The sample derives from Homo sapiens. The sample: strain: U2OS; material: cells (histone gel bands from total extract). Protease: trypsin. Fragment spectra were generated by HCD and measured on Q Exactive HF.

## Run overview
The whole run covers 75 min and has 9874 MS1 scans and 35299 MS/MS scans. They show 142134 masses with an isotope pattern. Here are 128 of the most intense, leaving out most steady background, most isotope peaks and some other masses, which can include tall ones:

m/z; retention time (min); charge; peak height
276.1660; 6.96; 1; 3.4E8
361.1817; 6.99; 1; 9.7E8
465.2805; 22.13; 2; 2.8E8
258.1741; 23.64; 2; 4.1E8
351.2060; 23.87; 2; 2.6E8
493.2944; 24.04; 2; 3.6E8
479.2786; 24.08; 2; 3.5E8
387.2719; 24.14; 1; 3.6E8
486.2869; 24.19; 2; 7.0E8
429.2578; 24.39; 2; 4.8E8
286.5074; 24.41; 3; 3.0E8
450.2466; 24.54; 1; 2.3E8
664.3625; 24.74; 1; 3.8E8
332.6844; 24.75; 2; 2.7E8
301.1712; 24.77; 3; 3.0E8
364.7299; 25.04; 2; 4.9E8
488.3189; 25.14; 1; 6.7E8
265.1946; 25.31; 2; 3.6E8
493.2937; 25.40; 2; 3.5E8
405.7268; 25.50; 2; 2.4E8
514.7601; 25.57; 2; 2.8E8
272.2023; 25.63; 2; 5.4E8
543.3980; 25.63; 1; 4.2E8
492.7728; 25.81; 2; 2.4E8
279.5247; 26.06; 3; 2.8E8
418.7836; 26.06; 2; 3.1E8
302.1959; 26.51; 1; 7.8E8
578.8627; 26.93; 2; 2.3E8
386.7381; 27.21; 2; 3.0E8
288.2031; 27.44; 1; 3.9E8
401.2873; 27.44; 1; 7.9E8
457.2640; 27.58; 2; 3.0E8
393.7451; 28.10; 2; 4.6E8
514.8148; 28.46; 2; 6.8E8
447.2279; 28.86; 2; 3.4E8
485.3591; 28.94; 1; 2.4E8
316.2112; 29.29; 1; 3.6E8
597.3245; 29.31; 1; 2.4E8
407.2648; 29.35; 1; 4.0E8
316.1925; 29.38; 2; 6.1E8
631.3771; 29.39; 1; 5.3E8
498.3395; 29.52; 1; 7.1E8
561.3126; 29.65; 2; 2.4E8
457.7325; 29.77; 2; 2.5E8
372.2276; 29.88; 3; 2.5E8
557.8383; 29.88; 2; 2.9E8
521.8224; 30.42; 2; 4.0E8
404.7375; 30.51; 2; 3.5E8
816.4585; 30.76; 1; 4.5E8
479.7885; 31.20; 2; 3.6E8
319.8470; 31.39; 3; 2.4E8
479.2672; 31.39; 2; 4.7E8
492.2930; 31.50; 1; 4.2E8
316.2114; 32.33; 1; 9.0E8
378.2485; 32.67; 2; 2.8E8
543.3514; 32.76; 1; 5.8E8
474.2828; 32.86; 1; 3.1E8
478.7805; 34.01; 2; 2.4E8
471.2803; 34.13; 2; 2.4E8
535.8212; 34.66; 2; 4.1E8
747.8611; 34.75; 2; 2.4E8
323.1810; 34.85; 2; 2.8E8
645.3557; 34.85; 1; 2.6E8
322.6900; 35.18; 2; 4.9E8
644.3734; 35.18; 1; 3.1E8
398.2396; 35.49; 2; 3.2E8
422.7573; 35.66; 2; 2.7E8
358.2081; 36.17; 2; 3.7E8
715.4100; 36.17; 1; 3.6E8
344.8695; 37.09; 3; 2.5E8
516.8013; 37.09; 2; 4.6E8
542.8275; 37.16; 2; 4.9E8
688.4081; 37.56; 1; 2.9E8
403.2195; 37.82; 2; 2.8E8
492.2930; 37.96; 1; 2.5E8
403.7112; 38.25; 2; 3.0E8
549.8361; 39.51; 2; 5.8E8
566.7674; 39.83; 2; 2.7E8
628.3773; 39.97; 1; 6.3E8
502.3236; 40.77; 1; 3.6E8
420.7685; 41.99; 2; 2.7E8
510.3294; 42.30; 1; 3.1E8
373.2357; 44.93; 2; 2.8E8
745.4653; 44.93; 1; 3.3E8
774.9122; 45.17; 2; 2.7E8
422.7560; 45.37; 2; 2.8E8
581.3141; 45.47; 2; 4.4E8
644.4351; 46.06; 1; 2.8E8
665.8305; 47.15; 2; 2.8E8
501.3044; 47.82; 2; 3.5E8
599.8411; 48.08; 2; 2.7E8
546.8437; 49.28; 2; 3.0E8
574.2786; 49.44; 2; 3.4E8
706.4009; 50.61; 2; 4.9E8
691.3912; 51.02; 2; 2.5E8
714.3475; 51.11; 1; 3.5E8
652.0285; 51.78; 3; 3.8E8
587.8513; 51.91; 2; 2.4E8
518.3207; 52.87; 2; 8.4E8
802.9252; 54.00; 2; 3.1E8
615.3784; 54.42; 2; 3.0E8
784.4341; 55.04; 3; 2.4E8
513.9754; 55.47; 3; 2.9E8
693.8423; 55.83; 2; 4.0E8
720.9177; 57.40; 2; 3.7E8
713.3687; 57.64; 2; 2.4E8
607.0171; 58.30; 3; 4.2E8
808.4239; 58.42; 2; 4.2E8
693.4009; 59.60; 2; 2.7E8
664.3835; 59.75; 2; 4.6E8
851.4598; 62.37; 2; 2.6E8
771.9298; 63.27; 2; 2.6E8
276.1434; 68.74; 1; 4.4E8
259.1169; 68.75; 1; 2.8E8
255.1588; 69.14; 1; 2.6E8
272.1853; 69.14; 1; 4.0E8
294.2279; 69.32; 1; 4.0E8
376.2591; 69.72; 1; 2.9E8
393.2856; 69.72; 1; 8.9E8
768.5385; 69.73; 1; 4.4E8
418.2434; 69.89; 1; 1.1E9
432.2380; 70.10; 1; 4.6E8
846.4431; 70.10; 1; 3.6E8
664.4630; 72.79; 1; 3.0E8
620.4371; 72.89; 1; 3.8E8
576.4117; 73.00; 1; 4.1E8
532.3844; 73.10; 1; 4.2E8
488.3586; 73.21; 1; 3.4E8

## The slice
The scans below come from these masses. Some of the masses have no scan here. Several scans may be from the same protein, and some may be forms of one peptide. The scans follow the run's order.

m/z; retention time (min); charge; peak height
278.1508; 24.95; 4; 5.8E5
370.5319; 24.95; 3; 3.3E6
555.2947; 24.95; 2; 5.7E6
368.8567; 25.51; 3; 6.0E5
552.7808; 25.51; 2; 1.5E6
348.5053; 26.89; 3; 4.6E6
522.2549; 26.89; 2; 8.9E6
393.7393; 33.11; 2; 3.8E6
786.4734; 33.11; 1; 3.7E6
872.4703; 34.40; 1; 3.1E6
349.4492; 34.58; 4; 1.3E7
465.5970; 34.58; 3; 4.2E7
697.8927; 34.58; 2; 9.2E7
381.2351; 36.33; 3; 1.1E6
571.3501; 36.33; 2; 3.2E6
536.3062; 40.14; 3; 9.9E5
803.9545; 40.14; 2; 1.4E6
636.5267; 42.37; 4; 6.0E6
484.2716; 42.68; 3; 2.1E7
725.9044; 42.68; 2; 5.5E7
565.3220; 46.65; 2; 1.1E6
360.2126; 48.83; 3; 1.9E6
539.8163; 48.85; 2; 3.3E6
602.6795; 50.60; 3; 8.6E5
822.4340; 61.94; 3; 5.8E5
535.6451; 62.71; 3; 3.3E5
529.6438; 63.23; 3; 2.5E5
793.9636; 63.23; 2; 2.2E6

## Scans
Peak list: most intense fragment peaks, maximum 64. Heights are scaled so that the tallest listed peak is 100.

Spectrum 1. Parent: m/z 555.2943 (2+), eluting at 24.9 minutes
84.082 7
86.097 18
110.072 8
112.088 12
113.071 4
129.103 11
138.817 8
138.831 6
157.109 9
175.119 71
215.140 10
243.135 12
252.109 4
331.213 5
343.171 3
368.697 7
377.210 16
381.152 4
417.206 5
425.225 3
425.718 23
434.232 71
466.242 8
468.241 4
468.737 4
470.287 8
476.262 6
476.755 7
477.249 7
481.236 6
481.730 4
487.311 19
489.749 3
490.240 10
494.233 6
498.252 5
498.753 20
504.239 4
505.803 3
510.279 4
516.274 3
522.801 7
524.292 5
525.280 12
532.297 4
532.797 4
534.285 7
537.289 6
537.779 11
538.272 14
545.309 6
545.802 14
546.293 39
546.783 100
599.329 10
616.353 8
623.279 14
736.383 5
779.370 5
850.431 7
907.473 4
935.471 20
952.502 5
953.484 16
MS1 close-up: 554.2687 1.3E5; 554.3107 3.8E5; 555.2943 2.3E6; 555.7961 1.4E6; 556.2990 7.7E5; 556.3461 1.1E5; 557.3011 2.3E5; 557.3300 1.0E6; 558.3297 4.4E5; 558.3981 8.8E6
Best hit: IENHEGVRR (confident)
Protein: Pyruvate kinase PKM (PKM, P14618)
Explained peaks:
86.097  imm. L/I
110.072  imm. H
112.088  imm. R-NH3
157.109  y1-H2O
175.119  y1
215.140  a2
243.135  b2
252.109  internal NH
368.697  y6-NH3 2+
377.210  y6 2+
381.152  internal ENH
425.225  y7-H2O 2+
425.718  y7-NH3 2+
434.232  y7 2+
466.242  a4
468.241  b8 2+
470.287  y4-NH3
487.311  y4
489.749  y8-H2O 2+
490.240  y8-NH3 2+
494.233  b4
498.753  y8 2+
546.293  precursor-H2O 2+
546.783  precursor-NH3 2+
599.329  y5-NH3
616.353  y5
623.279  b5
736.383  y6-NH3
779.370  b7
850.431  y7-NH3
907.473  a8
935.471  b8

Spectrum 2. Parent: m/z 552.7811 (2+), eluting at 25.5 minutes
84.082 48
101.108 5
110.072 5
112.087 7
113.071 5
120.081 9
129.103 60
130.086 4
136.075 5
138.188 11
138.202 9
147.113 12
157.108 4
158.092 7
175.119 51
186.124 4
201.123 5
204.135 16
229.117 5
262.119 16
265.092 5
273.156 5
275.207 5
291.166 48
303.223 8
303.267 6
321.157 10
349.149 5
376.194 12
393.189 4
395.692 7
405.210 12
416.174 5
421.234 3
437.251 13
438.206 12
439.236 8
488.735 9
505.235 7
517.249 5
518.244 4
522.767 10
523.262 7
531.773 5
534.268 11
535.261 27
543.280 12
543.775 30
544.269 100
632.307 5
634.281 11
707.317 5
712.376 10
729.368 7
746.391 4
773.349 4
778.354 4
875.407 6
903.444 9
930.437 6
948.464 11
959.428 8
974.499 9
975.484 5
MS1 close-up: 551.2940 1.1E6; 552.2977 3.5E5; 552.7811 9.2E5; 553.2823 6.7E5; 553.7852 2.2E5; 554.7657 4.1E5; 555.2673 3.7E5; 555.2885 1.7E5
Best hit: KWREENSR (confident)
Protein: ER membrane protein complex subunit 2 (EMC2, Q15006)
Explained peaks:
84.082  imm. K-NH3
101.108  a1
112.087  imm. R-NH3
157.108  y1-H2O
158.092  y1-NH3
175.119  y1
376.194  y3
395.692  y6 2+
488.735  y7 2+
505.235  y4
543.775  precursor-H2O 2+
544.269  precursor-NH3 2+
634.281  y5
729.368  b5
773.349  y6-NH3
930.437  b7
959.428  y7-NH3

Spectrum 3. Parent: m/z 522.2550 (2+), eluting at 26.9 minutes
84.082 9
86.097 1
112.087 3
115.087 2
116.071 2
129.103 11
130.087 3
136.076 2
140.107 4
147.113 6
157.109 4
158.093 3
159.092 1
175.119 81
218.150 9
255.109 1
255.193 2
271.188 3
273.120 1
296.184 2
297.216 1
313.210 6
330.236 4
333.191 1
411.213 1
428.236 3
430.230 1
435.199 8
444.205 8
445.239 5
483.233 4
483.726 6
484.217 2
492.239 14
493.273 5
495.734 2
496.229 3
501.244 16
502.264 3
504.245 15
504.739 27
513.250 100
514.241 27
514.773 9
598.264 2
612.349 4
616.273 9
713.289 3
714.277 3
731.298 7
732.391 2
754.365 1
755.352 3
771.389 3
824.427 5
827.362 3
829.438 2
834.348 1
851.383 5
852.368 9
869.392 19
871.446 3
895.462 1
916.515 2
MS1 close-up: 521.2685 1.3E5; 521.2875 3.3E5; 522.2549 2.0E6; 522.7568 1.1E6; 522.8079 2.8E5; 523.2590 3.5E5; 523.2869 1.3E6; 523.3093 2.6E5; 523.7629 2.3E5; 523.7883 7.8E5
Best hit: RRDYYDR (confident)
Protein: Transformer-2 protein homolog beta (TRA2B, P62995)
Explained peaks:
112.087  imm. R-NH3
136.076  imm. Y
157.109  y1-H2O
158.093  y1-NH3
175.119  y1
273.120  y2-NH3
296.184  b2-NH3
313.210  b2
411.213  b3-NH3
428.236  b3
435.199  b6 2+
444.205  y6 2+
513.250  precursor-H2O 2+
598.264  y4-H2O
616.273  y4
713.289  y5-H2O
714.277  y5-NH3
731.298  y5
754.365  b5
851.383  b6-H2O
852.368  b6-NH3
869.392  b6
Likely co-fragmented peptide: VRGEVAPDAK/2 at m/z 521.29, with y1 147.113, y2 218.150, y4 430.230, b6 612.349, b8 824.427, b9 895.462

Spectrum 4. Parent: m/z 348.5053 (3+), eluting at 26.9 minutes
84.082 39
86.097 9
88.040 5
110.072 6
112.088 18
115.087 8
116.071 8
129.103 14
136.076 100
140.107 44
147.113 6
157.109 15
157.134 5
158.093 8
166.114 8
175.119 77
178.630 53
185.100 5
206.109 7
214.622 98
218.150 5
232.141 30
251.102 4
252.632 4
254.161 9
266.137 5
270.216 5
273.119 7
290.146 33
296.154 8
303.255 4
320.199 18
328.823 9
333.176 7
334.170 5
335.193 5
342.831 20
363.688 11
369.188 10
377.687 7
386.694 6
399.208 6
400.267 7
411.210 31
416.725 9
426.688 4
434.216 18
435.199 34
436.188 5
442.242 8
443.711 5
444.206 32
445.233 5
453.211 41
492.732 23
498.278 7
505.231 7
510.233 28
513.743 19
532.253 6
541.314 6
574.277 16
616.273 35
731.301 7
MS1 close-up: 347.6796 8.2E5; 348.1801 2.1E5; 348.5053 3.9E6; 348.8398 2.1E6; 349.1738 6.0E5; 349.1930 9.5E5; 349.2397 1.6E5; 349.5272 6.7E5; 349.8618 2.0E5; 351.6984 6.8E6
The same neutral mass as scan 3, in a different charge state and at about the same time. Shared peaks include that scan's b6 2+, y1, y4, y5 and y6 2+.
Best hit: RRDYYDR (confident)
Protein: Transformer-2 protein homolog beta (TRA2B, P62995)
Explained peaks:
88.040  imm. D
112.088  imm. R-NH3
136.076  imm. Y
157.109  b2 2+
158.093  y1-NH3
175.119  y1
206.109  b3-NH3 2+
214.622  b3 2+
273.119  y2-NH3
290.146  y2
296.154  b4 2+
342.831  precursor-NH3 3+
377.687  b5 2+
411.210  b3-NH3
426.688  b6-NH3 2+
435.199  b6 2+
436.188  y3-NH3
444.206  y6 2+
453.211  y3
574.277  b4-NH3
616.273  y4
731.301  y5

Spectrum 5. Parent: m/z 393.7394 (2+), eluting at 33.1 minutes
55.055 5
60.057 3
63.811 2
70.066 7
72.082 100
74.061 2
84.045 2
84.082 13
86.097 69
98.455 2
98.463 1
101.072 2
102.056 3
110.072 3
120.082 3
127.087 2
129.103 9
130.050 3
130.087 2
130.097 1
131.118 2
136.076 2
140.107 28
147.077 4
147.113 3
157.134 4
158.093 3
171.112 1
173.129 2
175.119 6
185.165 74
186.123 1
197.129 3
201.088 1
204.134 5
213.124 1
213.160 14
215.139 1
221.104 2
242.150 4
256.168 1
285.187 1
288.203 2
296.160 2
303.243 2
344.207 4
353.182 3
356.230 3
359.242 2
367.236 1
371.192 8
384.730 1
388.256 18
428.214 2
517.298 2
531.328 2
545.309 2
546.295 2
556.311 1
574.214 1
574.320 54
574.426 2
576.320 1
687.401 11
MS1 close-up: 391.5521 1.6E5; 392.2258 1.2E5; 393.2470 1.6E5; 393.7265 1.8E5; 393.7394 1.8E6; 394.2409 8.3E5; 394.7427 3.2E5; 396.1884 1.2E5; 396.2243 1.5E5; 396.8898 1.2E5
Best hit: VLGEK(prop)GK (probable)
Protein: Pyruvate kinase PKM (PKM, P14618)
Explained peaks:
72.082  imm. V
84.045  imm. E-H2O
84.082  imm. K-NH3
86.097  imm. L/I
102.056  imm. E
129.103  y1-H2O
130.087  y1-NH3
147.113  y1
171.112  internal LG
185.165  a2
186.123  y2-H2O
204.134  y2
213.160  b2
242.150  internal K(prop)G
344.207  y6 2+
353.182  internal GEK(prop)-H2O
371.192  internal GEK(prop)
388.256  y3
428.214  internal GEK(prop)G
517.298  y4
556.311  y5-H2O
574.320  y5
687.401  y6

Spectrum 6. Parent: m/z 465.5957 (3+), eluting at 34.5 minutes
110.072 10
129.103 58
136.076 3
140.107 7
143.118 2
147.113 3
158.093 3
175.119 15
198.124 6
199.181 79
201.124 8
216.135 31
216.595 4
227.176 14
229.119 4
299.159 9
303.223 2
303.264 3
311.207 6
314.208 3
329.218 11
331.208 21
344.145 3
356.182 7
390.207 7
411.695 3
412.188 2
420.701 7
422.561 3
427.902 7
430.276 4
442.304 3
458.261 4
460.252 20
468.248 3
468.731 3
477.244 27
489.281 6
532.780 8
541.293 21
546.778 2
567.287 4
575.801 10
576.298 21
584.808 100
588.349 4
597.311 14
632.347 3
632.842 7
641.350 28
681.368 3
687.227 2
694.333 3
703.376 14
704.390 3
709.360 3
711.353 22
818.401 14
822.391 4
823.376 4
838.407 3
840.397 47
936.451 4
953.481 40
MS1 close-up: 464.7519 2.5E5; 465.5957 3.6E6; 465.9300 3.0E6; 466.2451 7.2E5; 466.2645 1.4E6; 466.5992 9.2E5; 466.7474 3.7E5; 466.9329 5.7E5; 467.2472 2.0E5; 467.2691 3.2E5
Best hit: IISKIENHEGVR (confident)
Protein: Pyruvate kinase PKM (PKM, P14618)
Explained peaks:
110.072  imm. H
158.093  y1-NH3
175.119  y1
198.124  internal SK-H2O
199.181  a2
201.124  internal IS
216.135  internal SK
227.176  b2
299.159  y5 2+
311.207  internal ISK-H2O
314.208  b3
329.218  internal ISK
331.208  y3
356.182  y6 2+
390.207  y10 3+
411.695  y7-H2O 2+
412.188  y7-NH3 2+
420.701  y7 2+
427.902  y11 3+
442.304  b4
458.261  internal SKIE
460.252  y4
468.731  y8-NH3 2+
477.244  y8 2+
541.293  y9 2+
575.801  y10-H2O 2+
576.298  y10-NH3 2+
584.808  y10 2+
597.311  y5
632.347  y11-H2O 2+
632.842  y11-NH3 2+
641.350  y11 2+
694.333  y6-NH3
711.353  y6
822.391  y7-H2O
823.376  y7-NH3
840.397  y7
936.451  y8-NH3
953.481  y8

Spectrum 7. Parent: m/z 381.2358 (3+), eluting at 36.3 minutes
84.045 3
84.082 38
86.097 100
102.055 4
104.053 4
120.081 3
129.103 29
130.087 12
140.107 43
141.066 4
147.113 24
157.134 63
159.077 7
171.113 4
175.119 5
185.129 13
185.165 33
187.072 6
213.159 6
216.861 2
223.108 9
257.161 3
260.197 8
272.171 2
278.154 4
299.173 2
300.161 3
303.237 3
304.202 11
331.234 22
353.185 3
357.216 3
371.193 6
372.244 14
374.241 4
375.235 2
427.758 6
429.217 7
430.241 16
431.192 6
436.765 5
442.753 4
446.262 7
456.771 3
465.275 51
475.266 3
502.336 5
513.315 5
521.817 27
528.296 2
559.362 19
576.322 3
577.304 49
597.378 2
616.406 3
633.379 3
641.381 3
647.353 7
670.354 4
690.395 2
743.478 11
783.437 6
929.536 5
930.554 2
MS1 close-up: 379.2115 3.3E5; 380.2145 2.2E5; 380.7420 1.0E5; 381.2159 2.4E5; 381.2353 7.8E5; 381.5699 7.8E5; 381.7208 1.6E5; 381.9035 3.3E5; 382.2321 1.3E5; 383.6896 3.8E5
Compared with scan 5, this peptide measures about 355.22 Da heavier. Recurring here: that scan's b2 and y1. Shifted by that mass, divided by the ion's charge: scan 5's y2 to 559.362 (y5 here), y3 to 743.478 (y6 here), y5 to 929.536 (y8 here), y6 2+ to 521.817 (y9 2+ here).
Best hit: VLGEK(prop)GKNIK (probable)
Protein: Pyruvate kinase PKM (PKM, P14618)
Explained peaks:
84.045  imm. E-H2O
84.082  imm. K-NH3
86.097  imm. L/I
102.055  imm. E
129.103  y1-H2O
130.087  y1-NH3
147.113  y1
159.077  internal GE-CO
171.113  internal LG
185.165  a2
187.072  internal GE
213.159  b2
260.197  y2
353.185  internal GEK(prop)-H2O
357.216  y3-NH3
371.193  internal GEK(prop)
372.244  y6 2+
374.241  y3
375.235  precursor-H2O 3+
427.758  y7-H2O 2+
436.765  y7 2+
465.275  y8 2+
502.336  y4
521.817  y9 2+
559.362  y5
743.478  y6
929.536  y8

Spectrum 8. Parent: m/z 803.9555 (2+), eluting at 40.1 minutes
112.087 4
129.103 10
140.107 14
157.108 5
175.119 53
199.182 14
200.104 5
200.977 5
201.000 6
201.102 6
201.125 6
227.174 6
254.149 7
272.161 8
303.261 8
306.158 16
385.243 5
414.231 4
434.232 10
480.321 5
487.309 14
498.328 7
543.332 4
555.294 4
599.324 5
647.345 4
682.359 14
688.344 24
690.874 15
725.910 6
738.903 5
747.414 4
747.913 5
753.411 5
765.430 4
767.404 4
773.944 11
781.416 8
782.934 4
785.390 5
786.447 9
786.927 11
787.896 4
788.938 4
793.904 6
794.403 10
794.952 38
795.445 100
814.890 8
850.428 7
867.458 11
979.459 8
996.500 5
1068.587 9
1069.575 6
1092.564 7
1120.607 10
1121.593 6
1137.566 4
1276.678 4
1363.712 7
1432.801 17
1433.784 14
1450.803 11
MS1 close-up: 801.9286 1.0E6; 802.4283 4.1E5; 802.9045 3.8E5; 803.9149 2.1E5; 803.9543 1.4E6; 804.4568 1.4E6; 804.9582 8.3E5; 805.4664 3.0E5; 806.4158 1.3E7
Relative to scan 6, the neutral mass is about 212.13 Da heavier. The peaks in common include scan 6's b2 and y1. Shifted by that mass, divided by the ion's charge: that scan's y9 2+ to 647.345 (y10 2+ here), y10 2+ to 690.874 (y11 2+ here), y11 2+ to 747.414 (y12 2+ here).
Best hit: IISK(prop)IENHEGVRR (probable)
Protein: Pyruvate kinase PKM (PKM, P14618)
Explained peaks:
112.087  imm. R-NH3
157.108  y1-H2O
175.119  y1
199.182  a2
201.125  internal IS
227.174  b2
254.149  internal SK(prop)-H2O
272.161  internal SK(prop)
385.243  internal ISK(prop)
434.232  y7 2+
480.321  b4-H2O
487.309  y4
498.328  b4
555.294  y9 2+
599.324  y5-NH3
647.345  y10 2+
682.359  y11-NH3 2+
690.874  y11 2+
738.903  y12-NH3 2+
747.414  y12 2+
747.913  y12 2+ 13C
753.411  y6
794.952  precursor-H2O 2+
795.445  precursor-NH3 2+
850.428  y7-NH3
867.458  y7
979.459  y8-NH3
996.500  y8
1092.564  y9-NH3
1120.607  b9
1276.678  b11
1363.712  y11-NH3
1432.801  b12

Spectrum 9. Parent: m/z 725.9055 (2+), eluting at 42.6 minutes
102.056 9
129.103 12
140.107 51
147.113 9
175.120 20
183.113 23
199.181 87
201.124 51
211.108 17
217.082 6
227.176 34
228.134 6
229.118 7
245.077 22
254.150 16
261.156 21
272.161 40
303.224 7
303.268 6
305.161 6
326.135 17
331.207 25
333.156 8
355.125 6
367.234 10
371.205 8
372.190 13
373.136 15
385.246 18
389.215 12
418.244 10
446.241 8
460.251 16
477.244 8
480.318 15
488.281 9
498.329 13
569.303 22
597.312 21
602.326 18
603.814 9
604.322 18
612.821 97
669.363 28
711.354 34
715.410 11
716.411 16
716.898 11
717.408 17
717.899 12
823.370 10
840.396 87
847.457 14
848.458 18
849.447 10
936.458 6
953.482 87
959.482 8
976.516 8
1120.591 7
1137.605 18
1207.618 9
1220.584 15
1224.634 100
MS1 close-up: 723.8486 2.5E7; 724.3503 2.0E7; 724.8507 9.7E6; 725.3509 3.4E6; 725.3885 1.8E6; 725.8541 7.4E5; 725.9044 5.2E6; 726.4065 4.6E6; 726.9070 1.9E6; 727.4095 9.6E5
Compared with scan 6, the neutral mass is about 56.03 Da heavier. Shared peaks include that scan's y1, y3, y4, y5, y6, y7, y8 and y8 2+. Shifted by that mass, divided by the ion's charge: that scan's b4 to 498.329, y9 2+ to 569.303, y10 2+ to 612.821, y11 2+ to 669.363.
Best hit: IISK(prop)IENHEGVR (probable)
Protein: Pyruvate kinase PKM (PKM, P14618)
Explained peaks:
102.056  imm. E
175.120  y1
183.113  internal IS-H2O
199.181  a2
201.124  internal IS
227.176  b2
254.150  internal SK(prop)-H2O
272.161  internal SK(prop)
331.207  y3
367.234  internal ISK(prop)-H2O
385.246  internal ISK(prop)
460.251  y4
477.244  y8 2+
480.318  b4-H2O
498.329  b4
569.303  y9 2+
597.312  y5
603.814  y10-H2O 2+
612.821  y10 2+
669.363  y11 2+
711.354  y6
716.898  precursor-H2O 2+
823.370  y7-NH3
840.396  y7
936.458  y8-NH3
953.482  y8
1120.591  b9
1137.605  y9
1207.618  y10-NH3
1224.634  y10

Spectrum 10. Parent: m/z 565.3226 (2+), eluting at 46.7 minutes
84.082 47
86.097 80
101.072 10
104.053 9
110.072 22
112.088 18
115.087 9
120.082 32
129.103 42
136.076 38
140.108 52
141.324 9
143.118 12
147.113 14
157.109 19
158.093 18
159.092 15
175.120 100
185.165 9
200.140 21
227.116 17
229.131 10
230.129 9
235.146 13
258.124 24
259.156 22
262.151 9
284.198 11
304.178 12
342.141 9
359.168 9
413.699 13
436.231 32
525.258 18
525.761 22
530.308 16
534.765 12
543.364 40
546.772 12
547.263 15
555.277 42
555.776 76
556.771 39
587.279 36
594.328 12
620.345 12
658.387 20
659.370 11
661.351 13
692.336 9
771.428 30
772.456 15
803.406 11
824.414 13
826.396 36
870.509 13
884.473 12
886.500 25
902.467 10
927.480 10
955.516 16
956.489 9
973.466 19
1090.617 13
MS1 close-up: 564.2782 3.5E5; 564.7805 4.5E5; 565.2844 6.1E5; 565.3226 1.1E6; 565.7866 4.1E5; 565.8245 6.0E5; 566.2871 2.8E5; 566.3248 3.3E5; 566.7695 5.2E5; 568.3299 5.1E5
Best hit: SRDIDALLAR (confident)
Protein: Guanine nucleotide-binding protein subunit alpha-12 (GNA12, Q03113)
Explained peaks:
86.097  imm. L/I
112.088  imm. R-NH3
157.109  y1-H2O
158.093  y1-NH3
175.120  y1
227.116  b2-NH3
229.131  y2-NH3
342.141  b3-NH3
359.168  b3
543.364  y5
587.279  b5
658.387  y6
884.473  b8
886.500  y8
955.516  b9

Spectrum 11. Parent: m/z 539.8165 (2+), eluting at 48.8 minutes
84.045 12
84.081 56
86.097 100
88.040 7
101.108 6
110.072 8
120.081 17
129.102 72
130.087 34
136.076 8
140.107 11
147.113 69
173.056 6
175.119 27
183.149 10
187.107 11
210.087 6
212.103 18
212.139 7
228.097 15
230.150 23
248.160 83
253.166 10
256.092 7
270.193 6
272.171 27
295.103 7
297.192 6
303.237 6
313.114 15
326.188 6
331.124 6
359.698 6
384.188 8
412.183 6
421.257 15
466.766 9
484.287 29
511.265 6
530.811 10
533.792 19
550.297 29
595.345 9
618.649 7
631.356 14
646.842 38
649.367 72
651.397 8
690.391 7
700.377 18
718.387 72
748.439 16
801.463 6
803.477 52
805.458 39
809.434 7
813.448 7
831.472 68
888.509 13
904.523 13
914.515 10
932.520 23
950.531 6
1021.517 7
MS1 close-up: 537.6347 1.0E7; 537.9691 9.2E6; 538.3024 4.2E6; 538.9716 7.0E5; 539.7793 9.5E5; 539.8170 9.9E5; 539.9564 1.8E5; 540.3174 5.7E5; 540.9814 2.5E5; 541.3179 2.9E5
Best hit: IRVDFSITK (confident)
Protein: Transformer-2 protein homolog beta (TRA2B, P62995)
Explained peaks:
84.081  imm. K-NH3
86.097  imm. L/I
88.040  imm. D
101.108  imm. K
120.081  imm. F
129.102  y1-H2O
130.087  y1-NH3
147.113  y1
230.150  y2-H2O
248.160  y2
253.166  b2-NH3
270.193  b2
359.698  b6 2+
466.766  b8 2+
484.287  b4
530.811  precursor-H2O 2+
595.345  y5
631.356  b5
690.391  a6
700.377  b6-H2O
718.387  b6
803.477  a7
809.434  y7
831.472  b7
904.523  a8
914.515  b8-H2O
932.520  b8
Likely co-fragmented peptide: DGTGVVEFVR/2 at m/z 539.78, with b2 173.056, y1 175.119, b4 331.124, y3 421.257, y4 550.297, y5 649.367, y6 748.439, y7 805.458

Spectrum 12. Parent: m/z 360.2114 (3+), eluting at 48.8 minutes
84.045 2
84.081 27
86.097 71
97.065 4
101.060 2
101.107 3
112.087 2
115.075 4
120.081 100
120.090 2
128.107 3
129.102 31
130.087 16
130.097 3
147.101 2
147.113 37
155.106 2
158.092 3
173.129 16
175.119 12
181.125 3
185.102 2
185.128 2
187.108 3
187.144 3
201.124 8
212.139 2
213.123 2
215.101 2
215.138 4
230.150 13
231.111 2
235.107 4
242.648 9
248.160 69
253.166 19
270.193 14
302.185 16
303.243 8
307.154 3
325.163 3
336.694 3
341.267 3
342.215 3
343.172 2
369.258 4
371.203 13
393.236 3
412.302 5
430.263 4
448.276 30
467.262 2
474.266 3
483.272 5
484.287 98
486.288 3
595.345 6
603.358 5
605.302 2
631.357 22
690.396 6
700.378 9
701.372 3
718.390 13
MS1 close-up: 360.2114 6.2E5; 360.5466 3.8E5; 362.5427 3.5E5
The same neutral mass as scan 11, at another charge and at about the same time. Shared peaks include scan 11's b2, b4, b5, b6, y1, y2 and y5.
Best hit: IRVDFSITK (probable)
Protein: Transformer-2 protein homolog beta (TRA2B, P62995)
Explained peaks:
84.081  imm. K-NH3
86.097  imm. L/I
101.107  imm. K
112.087  imm. R-NH3
120.081  imm. F
129.102  y1-H2O
130.087  y1-NH3
147.113  y1
173.129  internal SI-CO
181.125  y3 2+
187.108  internal VD-CO
187.144  internal IT-CO
201.124  internal SI
215.101  internal VD
215.138  internal IT
230.150  y2-H2O
235.107  internal FS
242.648  b4 2+
248.160  y2
253.166  b2-NH3
270.193  b2
341.267  a3
369.258  b3
371.203  internal RVD
430.263  y4-H2O
448.276  y4
467.262  b4-NH3
474.266  y8-H2O 2+
483.272  y8 2+
484.287  b4
595.345  y5
603.358  a5
631.357  b5
690.396  a6
700.378  b6-H2O
718.390  b6

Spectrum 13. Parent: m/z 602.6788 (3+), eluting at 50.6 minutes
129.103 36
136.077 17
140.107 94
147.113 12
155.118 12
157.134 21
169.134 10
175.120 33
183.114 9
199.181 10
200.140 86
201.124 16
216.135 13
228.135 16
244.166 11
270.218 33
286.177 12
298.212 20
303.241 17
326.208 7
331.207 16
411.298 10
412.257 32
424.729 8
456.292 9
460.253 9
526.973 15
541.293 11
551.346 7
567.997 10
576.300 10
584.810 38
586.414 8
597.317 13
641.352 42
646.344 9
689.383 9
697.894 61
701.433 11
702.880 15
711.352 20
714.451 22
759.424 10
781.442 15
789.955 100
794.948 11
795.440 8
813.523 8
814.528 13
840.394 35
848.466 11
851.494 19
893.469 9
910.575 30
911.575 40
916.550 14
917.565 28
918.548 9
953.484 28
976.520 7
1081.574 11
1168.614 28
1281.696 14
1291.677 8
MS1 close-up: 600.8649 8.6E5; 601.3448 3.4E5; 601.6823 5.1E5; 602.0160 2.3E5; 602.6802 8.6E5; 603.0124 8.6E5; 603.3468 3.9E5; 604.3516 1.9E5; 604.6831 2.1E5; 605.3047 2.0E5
Against scan 9, this peptide measures about 355.22 Da heavier. Recurring here: that scan's y1, y3, y4, y5, y6, y7 and y8.
Best hit: NIK(prop)IISKIENHEGVR (probable)
Protein: Pyruvate kinase PKM (PKM, P14618)
Explained peaks:
175.120  y1
183.114  internal IS-H2O
200.140  a2
201.124  internal IS
216.135  internal SK
228.135  b2
270.218  internal IK(prop)-CO
298.212  internal IK(prop)
331.207  y3
411.298  internal IK(prop)I
412.257  b3
460.253  y4
526.973  y13 3+
541.293  y9 2+
576.300  y10-NH3 2+
584.810  y10 2+
597.317  y5
641.352  y11 2+
689.383  y12-NH3 2+
697.894  y12 2+
711.352  y6
781.442  y13-NH3 2+
789.955  y13 2+
840.394  y7
953.484  y8
1081.574  y9
1168.614  y10
1281.696  y11

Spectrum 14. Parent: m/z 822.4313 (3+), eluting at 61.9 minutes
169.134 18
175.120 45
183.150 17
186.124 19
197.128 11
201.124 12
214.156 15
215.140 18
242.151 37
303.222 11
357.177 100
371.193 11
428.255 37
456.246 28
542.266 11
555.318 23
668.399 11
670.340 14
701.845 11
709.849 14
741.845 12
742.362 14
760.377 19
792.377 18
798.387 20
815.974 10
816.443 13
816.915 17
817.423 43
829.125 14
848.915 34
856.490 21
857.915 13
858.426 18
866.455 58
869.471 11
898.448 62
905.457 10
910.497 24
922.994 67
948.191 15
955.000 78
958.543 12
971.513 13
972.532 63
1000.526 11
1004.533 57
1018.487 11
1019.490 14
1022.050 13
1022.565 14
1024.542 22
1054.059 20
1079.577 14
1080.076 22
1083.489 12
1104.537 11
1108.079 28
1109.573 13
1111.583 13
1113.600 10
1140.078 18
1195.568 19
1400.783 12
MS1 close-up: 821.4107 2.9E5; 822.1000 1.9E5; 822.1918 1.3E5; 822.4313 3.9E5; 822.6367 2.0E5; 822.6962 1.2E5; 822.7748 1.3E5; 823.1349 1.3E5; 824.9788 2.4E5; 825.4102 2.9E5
Best hit: K(prop)GDVVIVLTGWRPGSGFTNTM(ox)R isolated at M+2 (possible); or K(prop)GDVVIVLTGWRP(ox)GSGFTNTMR isolated at M+2 (unlikely)
Positional isomers that this scan does not fully resolve.
Protein: Pyruvate kinase PKM (PKM, P14618), if the peptide is right
Explained peaks for the first candidate:
175.120  y1
214.156  a2
242.151  b2
357.177  b3
371.193  internal GDVV
456.246  b4
555.318  b5
668.399  b6
709.849  y13-CH4SO 2+
741.845  y13 2+
760.377  y14-CH4SO 2+
792.377  y14 2+
816.915  y15-CH4SO 2+
817.423  y15-CH4SO 2+ 13C
848.915  y15 2+
866.455  y16-CH4SO 2+
898.448  y16 2+
922.994  y17-CH4SO 2+
955.000  y17 2+
972.532  y18-CH4SO 2+
1004.533  y18 2+
1019.490  y10-CH4SO
1054.059  y19 2+
1079.577  y20-CH4SO 2+
1080.076  y20-CH4SO 2+ 13C
1083.489  y10
1108.079  y21-CH4SO 2+
1111.583  y20 2+
1140.078  y21 2+

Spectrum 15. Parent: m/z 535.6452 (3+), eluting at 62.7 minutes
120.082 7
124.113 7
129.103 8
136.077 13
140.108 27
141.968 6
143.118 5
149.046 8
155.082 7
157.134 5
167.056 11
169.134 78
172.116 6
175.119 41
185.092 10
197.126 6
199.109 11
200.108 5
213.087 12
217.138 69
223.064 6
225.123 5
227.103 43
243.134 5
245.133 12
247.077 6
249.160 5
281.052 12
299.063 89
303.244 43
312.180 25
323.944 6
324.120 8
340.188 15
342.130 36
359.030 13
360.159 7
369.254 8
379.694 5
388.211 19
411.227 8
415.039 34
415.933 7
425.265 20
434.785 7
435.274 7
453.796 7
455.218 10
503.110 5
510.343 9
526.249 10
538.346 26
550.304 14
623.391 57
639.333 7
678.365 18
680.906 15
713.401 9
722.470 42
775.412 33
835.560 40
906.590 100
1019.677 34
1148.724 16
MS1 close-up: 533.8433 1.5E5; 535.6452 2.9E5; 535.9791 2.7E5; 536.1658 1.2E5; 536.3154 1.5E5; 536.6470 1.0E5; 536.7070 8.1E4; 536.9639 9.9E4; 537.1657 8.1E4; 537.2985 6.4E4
Best hit: IMDPEIALK(prop)ILHR (probable)
Protein: Cleavage stimulation factor subunit 2 tau variant (CSTF2T, Q9H0L4)
Explained peaks:
175.119  y1
185.092  internal DP-CO
199.109  internal PE-CO
213.087  internal DP
217.138  a2
225.123  internal EI-H2O
227.103  internal PE
243.134  internal EI
245.133  b2
247.077  internal MD
312.180  y2
324.120  internal DPE-H2O
340.188  internal PEI
342.130  internal DPE
360.159  b3
369.254  internal ALK(prop)
411.227  internal PEIA
425.265  y3
453.796  y7 2+
455.218  internal DPEI
510.343  y8 2+
538.346  y4
623.391  y10 2+
680.906  y11 2+
722.470  y5
835.560  y6
906.590  y7
1019.677  y8
1148.724  y9

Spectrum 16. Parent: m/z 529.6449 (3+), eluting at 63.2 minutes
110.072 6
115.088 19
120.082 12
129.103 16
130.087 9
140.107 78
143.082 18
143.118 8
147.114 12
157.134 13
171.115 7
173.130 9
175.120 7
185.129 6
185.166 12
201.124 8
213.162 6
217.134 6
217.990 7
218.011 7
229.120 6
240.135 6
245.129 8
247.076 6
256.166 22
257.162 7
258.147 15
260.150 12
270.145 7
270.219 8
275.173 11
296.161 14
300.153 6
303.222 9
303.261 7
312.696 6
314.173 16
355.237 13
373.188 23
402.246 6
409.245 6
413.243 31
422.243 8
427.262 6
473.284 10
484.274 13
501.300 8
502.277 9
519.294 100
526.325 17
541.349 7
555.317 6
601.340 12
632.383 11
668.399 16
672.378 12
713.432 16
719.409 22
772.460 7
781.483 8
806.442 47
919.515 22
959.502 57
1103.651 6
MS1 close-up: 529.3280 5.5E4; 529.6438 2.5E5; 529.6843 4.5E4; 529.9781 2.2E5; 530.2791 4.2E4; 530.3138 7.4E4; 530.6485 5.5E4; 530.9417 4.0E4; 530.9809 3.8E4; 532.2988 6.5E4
Best hit: AAIVEK(prop)LSSLPFQK (probable)
Protein: Nuclear transport factor 2 (NUTF2, P61970)
Explained peaks:
115.088  a2
120.082  imm. F
129.103  y1-H2O
130.087  y1-NH3
143.082  b2
147.114  y1
157.134  internal AI-CO
173.130  internal LS-CO
185.129  internal AI
185.166  internal IV-CO
201.124  internal LS
213.162  internal IV
217.134  internal PF-CO
229.120  internal VE
245.129  internal PF
256.166  b3
257.162  y2-H2O
258.147  y2-NH3
260.150  y4 2+
275.173  y2
296.161  internal EK(prop)-H2O
314.173  internal EK(prop)
355.237  b4
373.188  internal PFQ
413.243  internal VEK(prop)
422.243  y3
484.274  b5
519.294  y4
526.325  internal IVEK(prop)
632.383  y5
668.399  b6
719.409  y6
781.483  b7
806.442  y7
919.515  y8
1103.651  y9

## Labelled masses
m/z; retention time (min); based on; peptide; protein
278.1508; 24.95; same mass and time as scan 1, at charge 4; IENHEGVRR; PKM
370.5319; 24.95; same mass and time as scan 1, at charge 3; IENHEGVRR; PKM
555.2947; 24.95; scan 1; IENHEGVRR; PKM
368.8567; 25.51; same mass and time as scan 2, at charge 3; KWREENSR; EMC2
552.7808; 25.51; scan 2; KWREENSR; EMC2
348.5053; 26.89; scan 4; RRDYYDR; TRA2B
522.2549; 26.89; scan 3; RRDYYDR; TRA2B
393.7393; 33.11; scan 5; VLGEK(prop)GK; PKM
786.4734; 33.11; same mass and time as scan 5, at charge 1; VLGEK(prop)GK; PKM
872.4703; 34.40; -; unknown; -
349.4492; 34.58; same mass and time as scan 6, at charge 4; IISKIENHEGVR; PKM
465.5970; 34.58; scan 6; IISKIENHEGVR; PKM
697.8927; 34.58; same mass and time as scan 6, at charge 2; IISKIENHEGVR; PKM
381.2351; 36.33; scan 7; VLGEK(prop)GKNIK; PKM
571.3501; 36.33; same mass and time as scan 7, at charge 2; VLGEK(prop)GKNIK; PKM
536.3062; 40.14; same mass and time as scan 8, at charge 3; IISK(prop)IENHEGVRR; PKM
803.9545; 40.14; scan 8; IISK(prop)IENHEGVRR; PKM
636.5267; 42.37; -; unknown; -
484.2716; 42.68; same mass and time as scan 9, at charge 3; IISK(prop)IENHEGVR; PKM
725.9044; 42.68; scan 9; IISK(prop)IENHEGVR; PKM
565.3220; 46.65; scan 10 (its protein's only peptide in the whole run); SRDIDALLAR; GNA12 (rests on one peptide)
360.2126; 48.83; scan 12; IRVDFSITK; TRA2B
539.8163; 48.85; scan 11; IRVDFSITK; TRA2B
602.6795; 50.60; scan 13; NIK(prop)IISKIENHEGVR; PKM
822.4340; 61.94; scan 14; K(prop)GDVVIVLTGWRPGSGFTNTM(ox)R isolated at M+2 (uncertain); PKM, if the peptide is right
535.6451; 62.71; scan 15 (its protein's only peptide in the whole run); IMDPEIALK(prop)ILHR; CSTF2T (rests on one peptide)
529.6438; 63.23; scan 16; AAIVEK(prop)LSSLPFQK; NUTF2
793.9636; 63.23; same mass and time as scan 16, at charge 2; AAIVEK(prop)LSSLPFQK; NUTF2

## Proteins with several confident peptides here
- Scans 1, 5, 6, 7, 8, 9 and 13: 6 peptides of Pyruvate kinase PKM (PKM, P14618). These scans cover residues 257-279 of its 531 residues. Scan 14 may belong here too.
- Scans 3, 4, 11 and 12: 2 peptides of Transformer-2 protein homolog beta (TRA2B, P62995). These scans cover residues 189-197 and 218-224 of its 288 residues.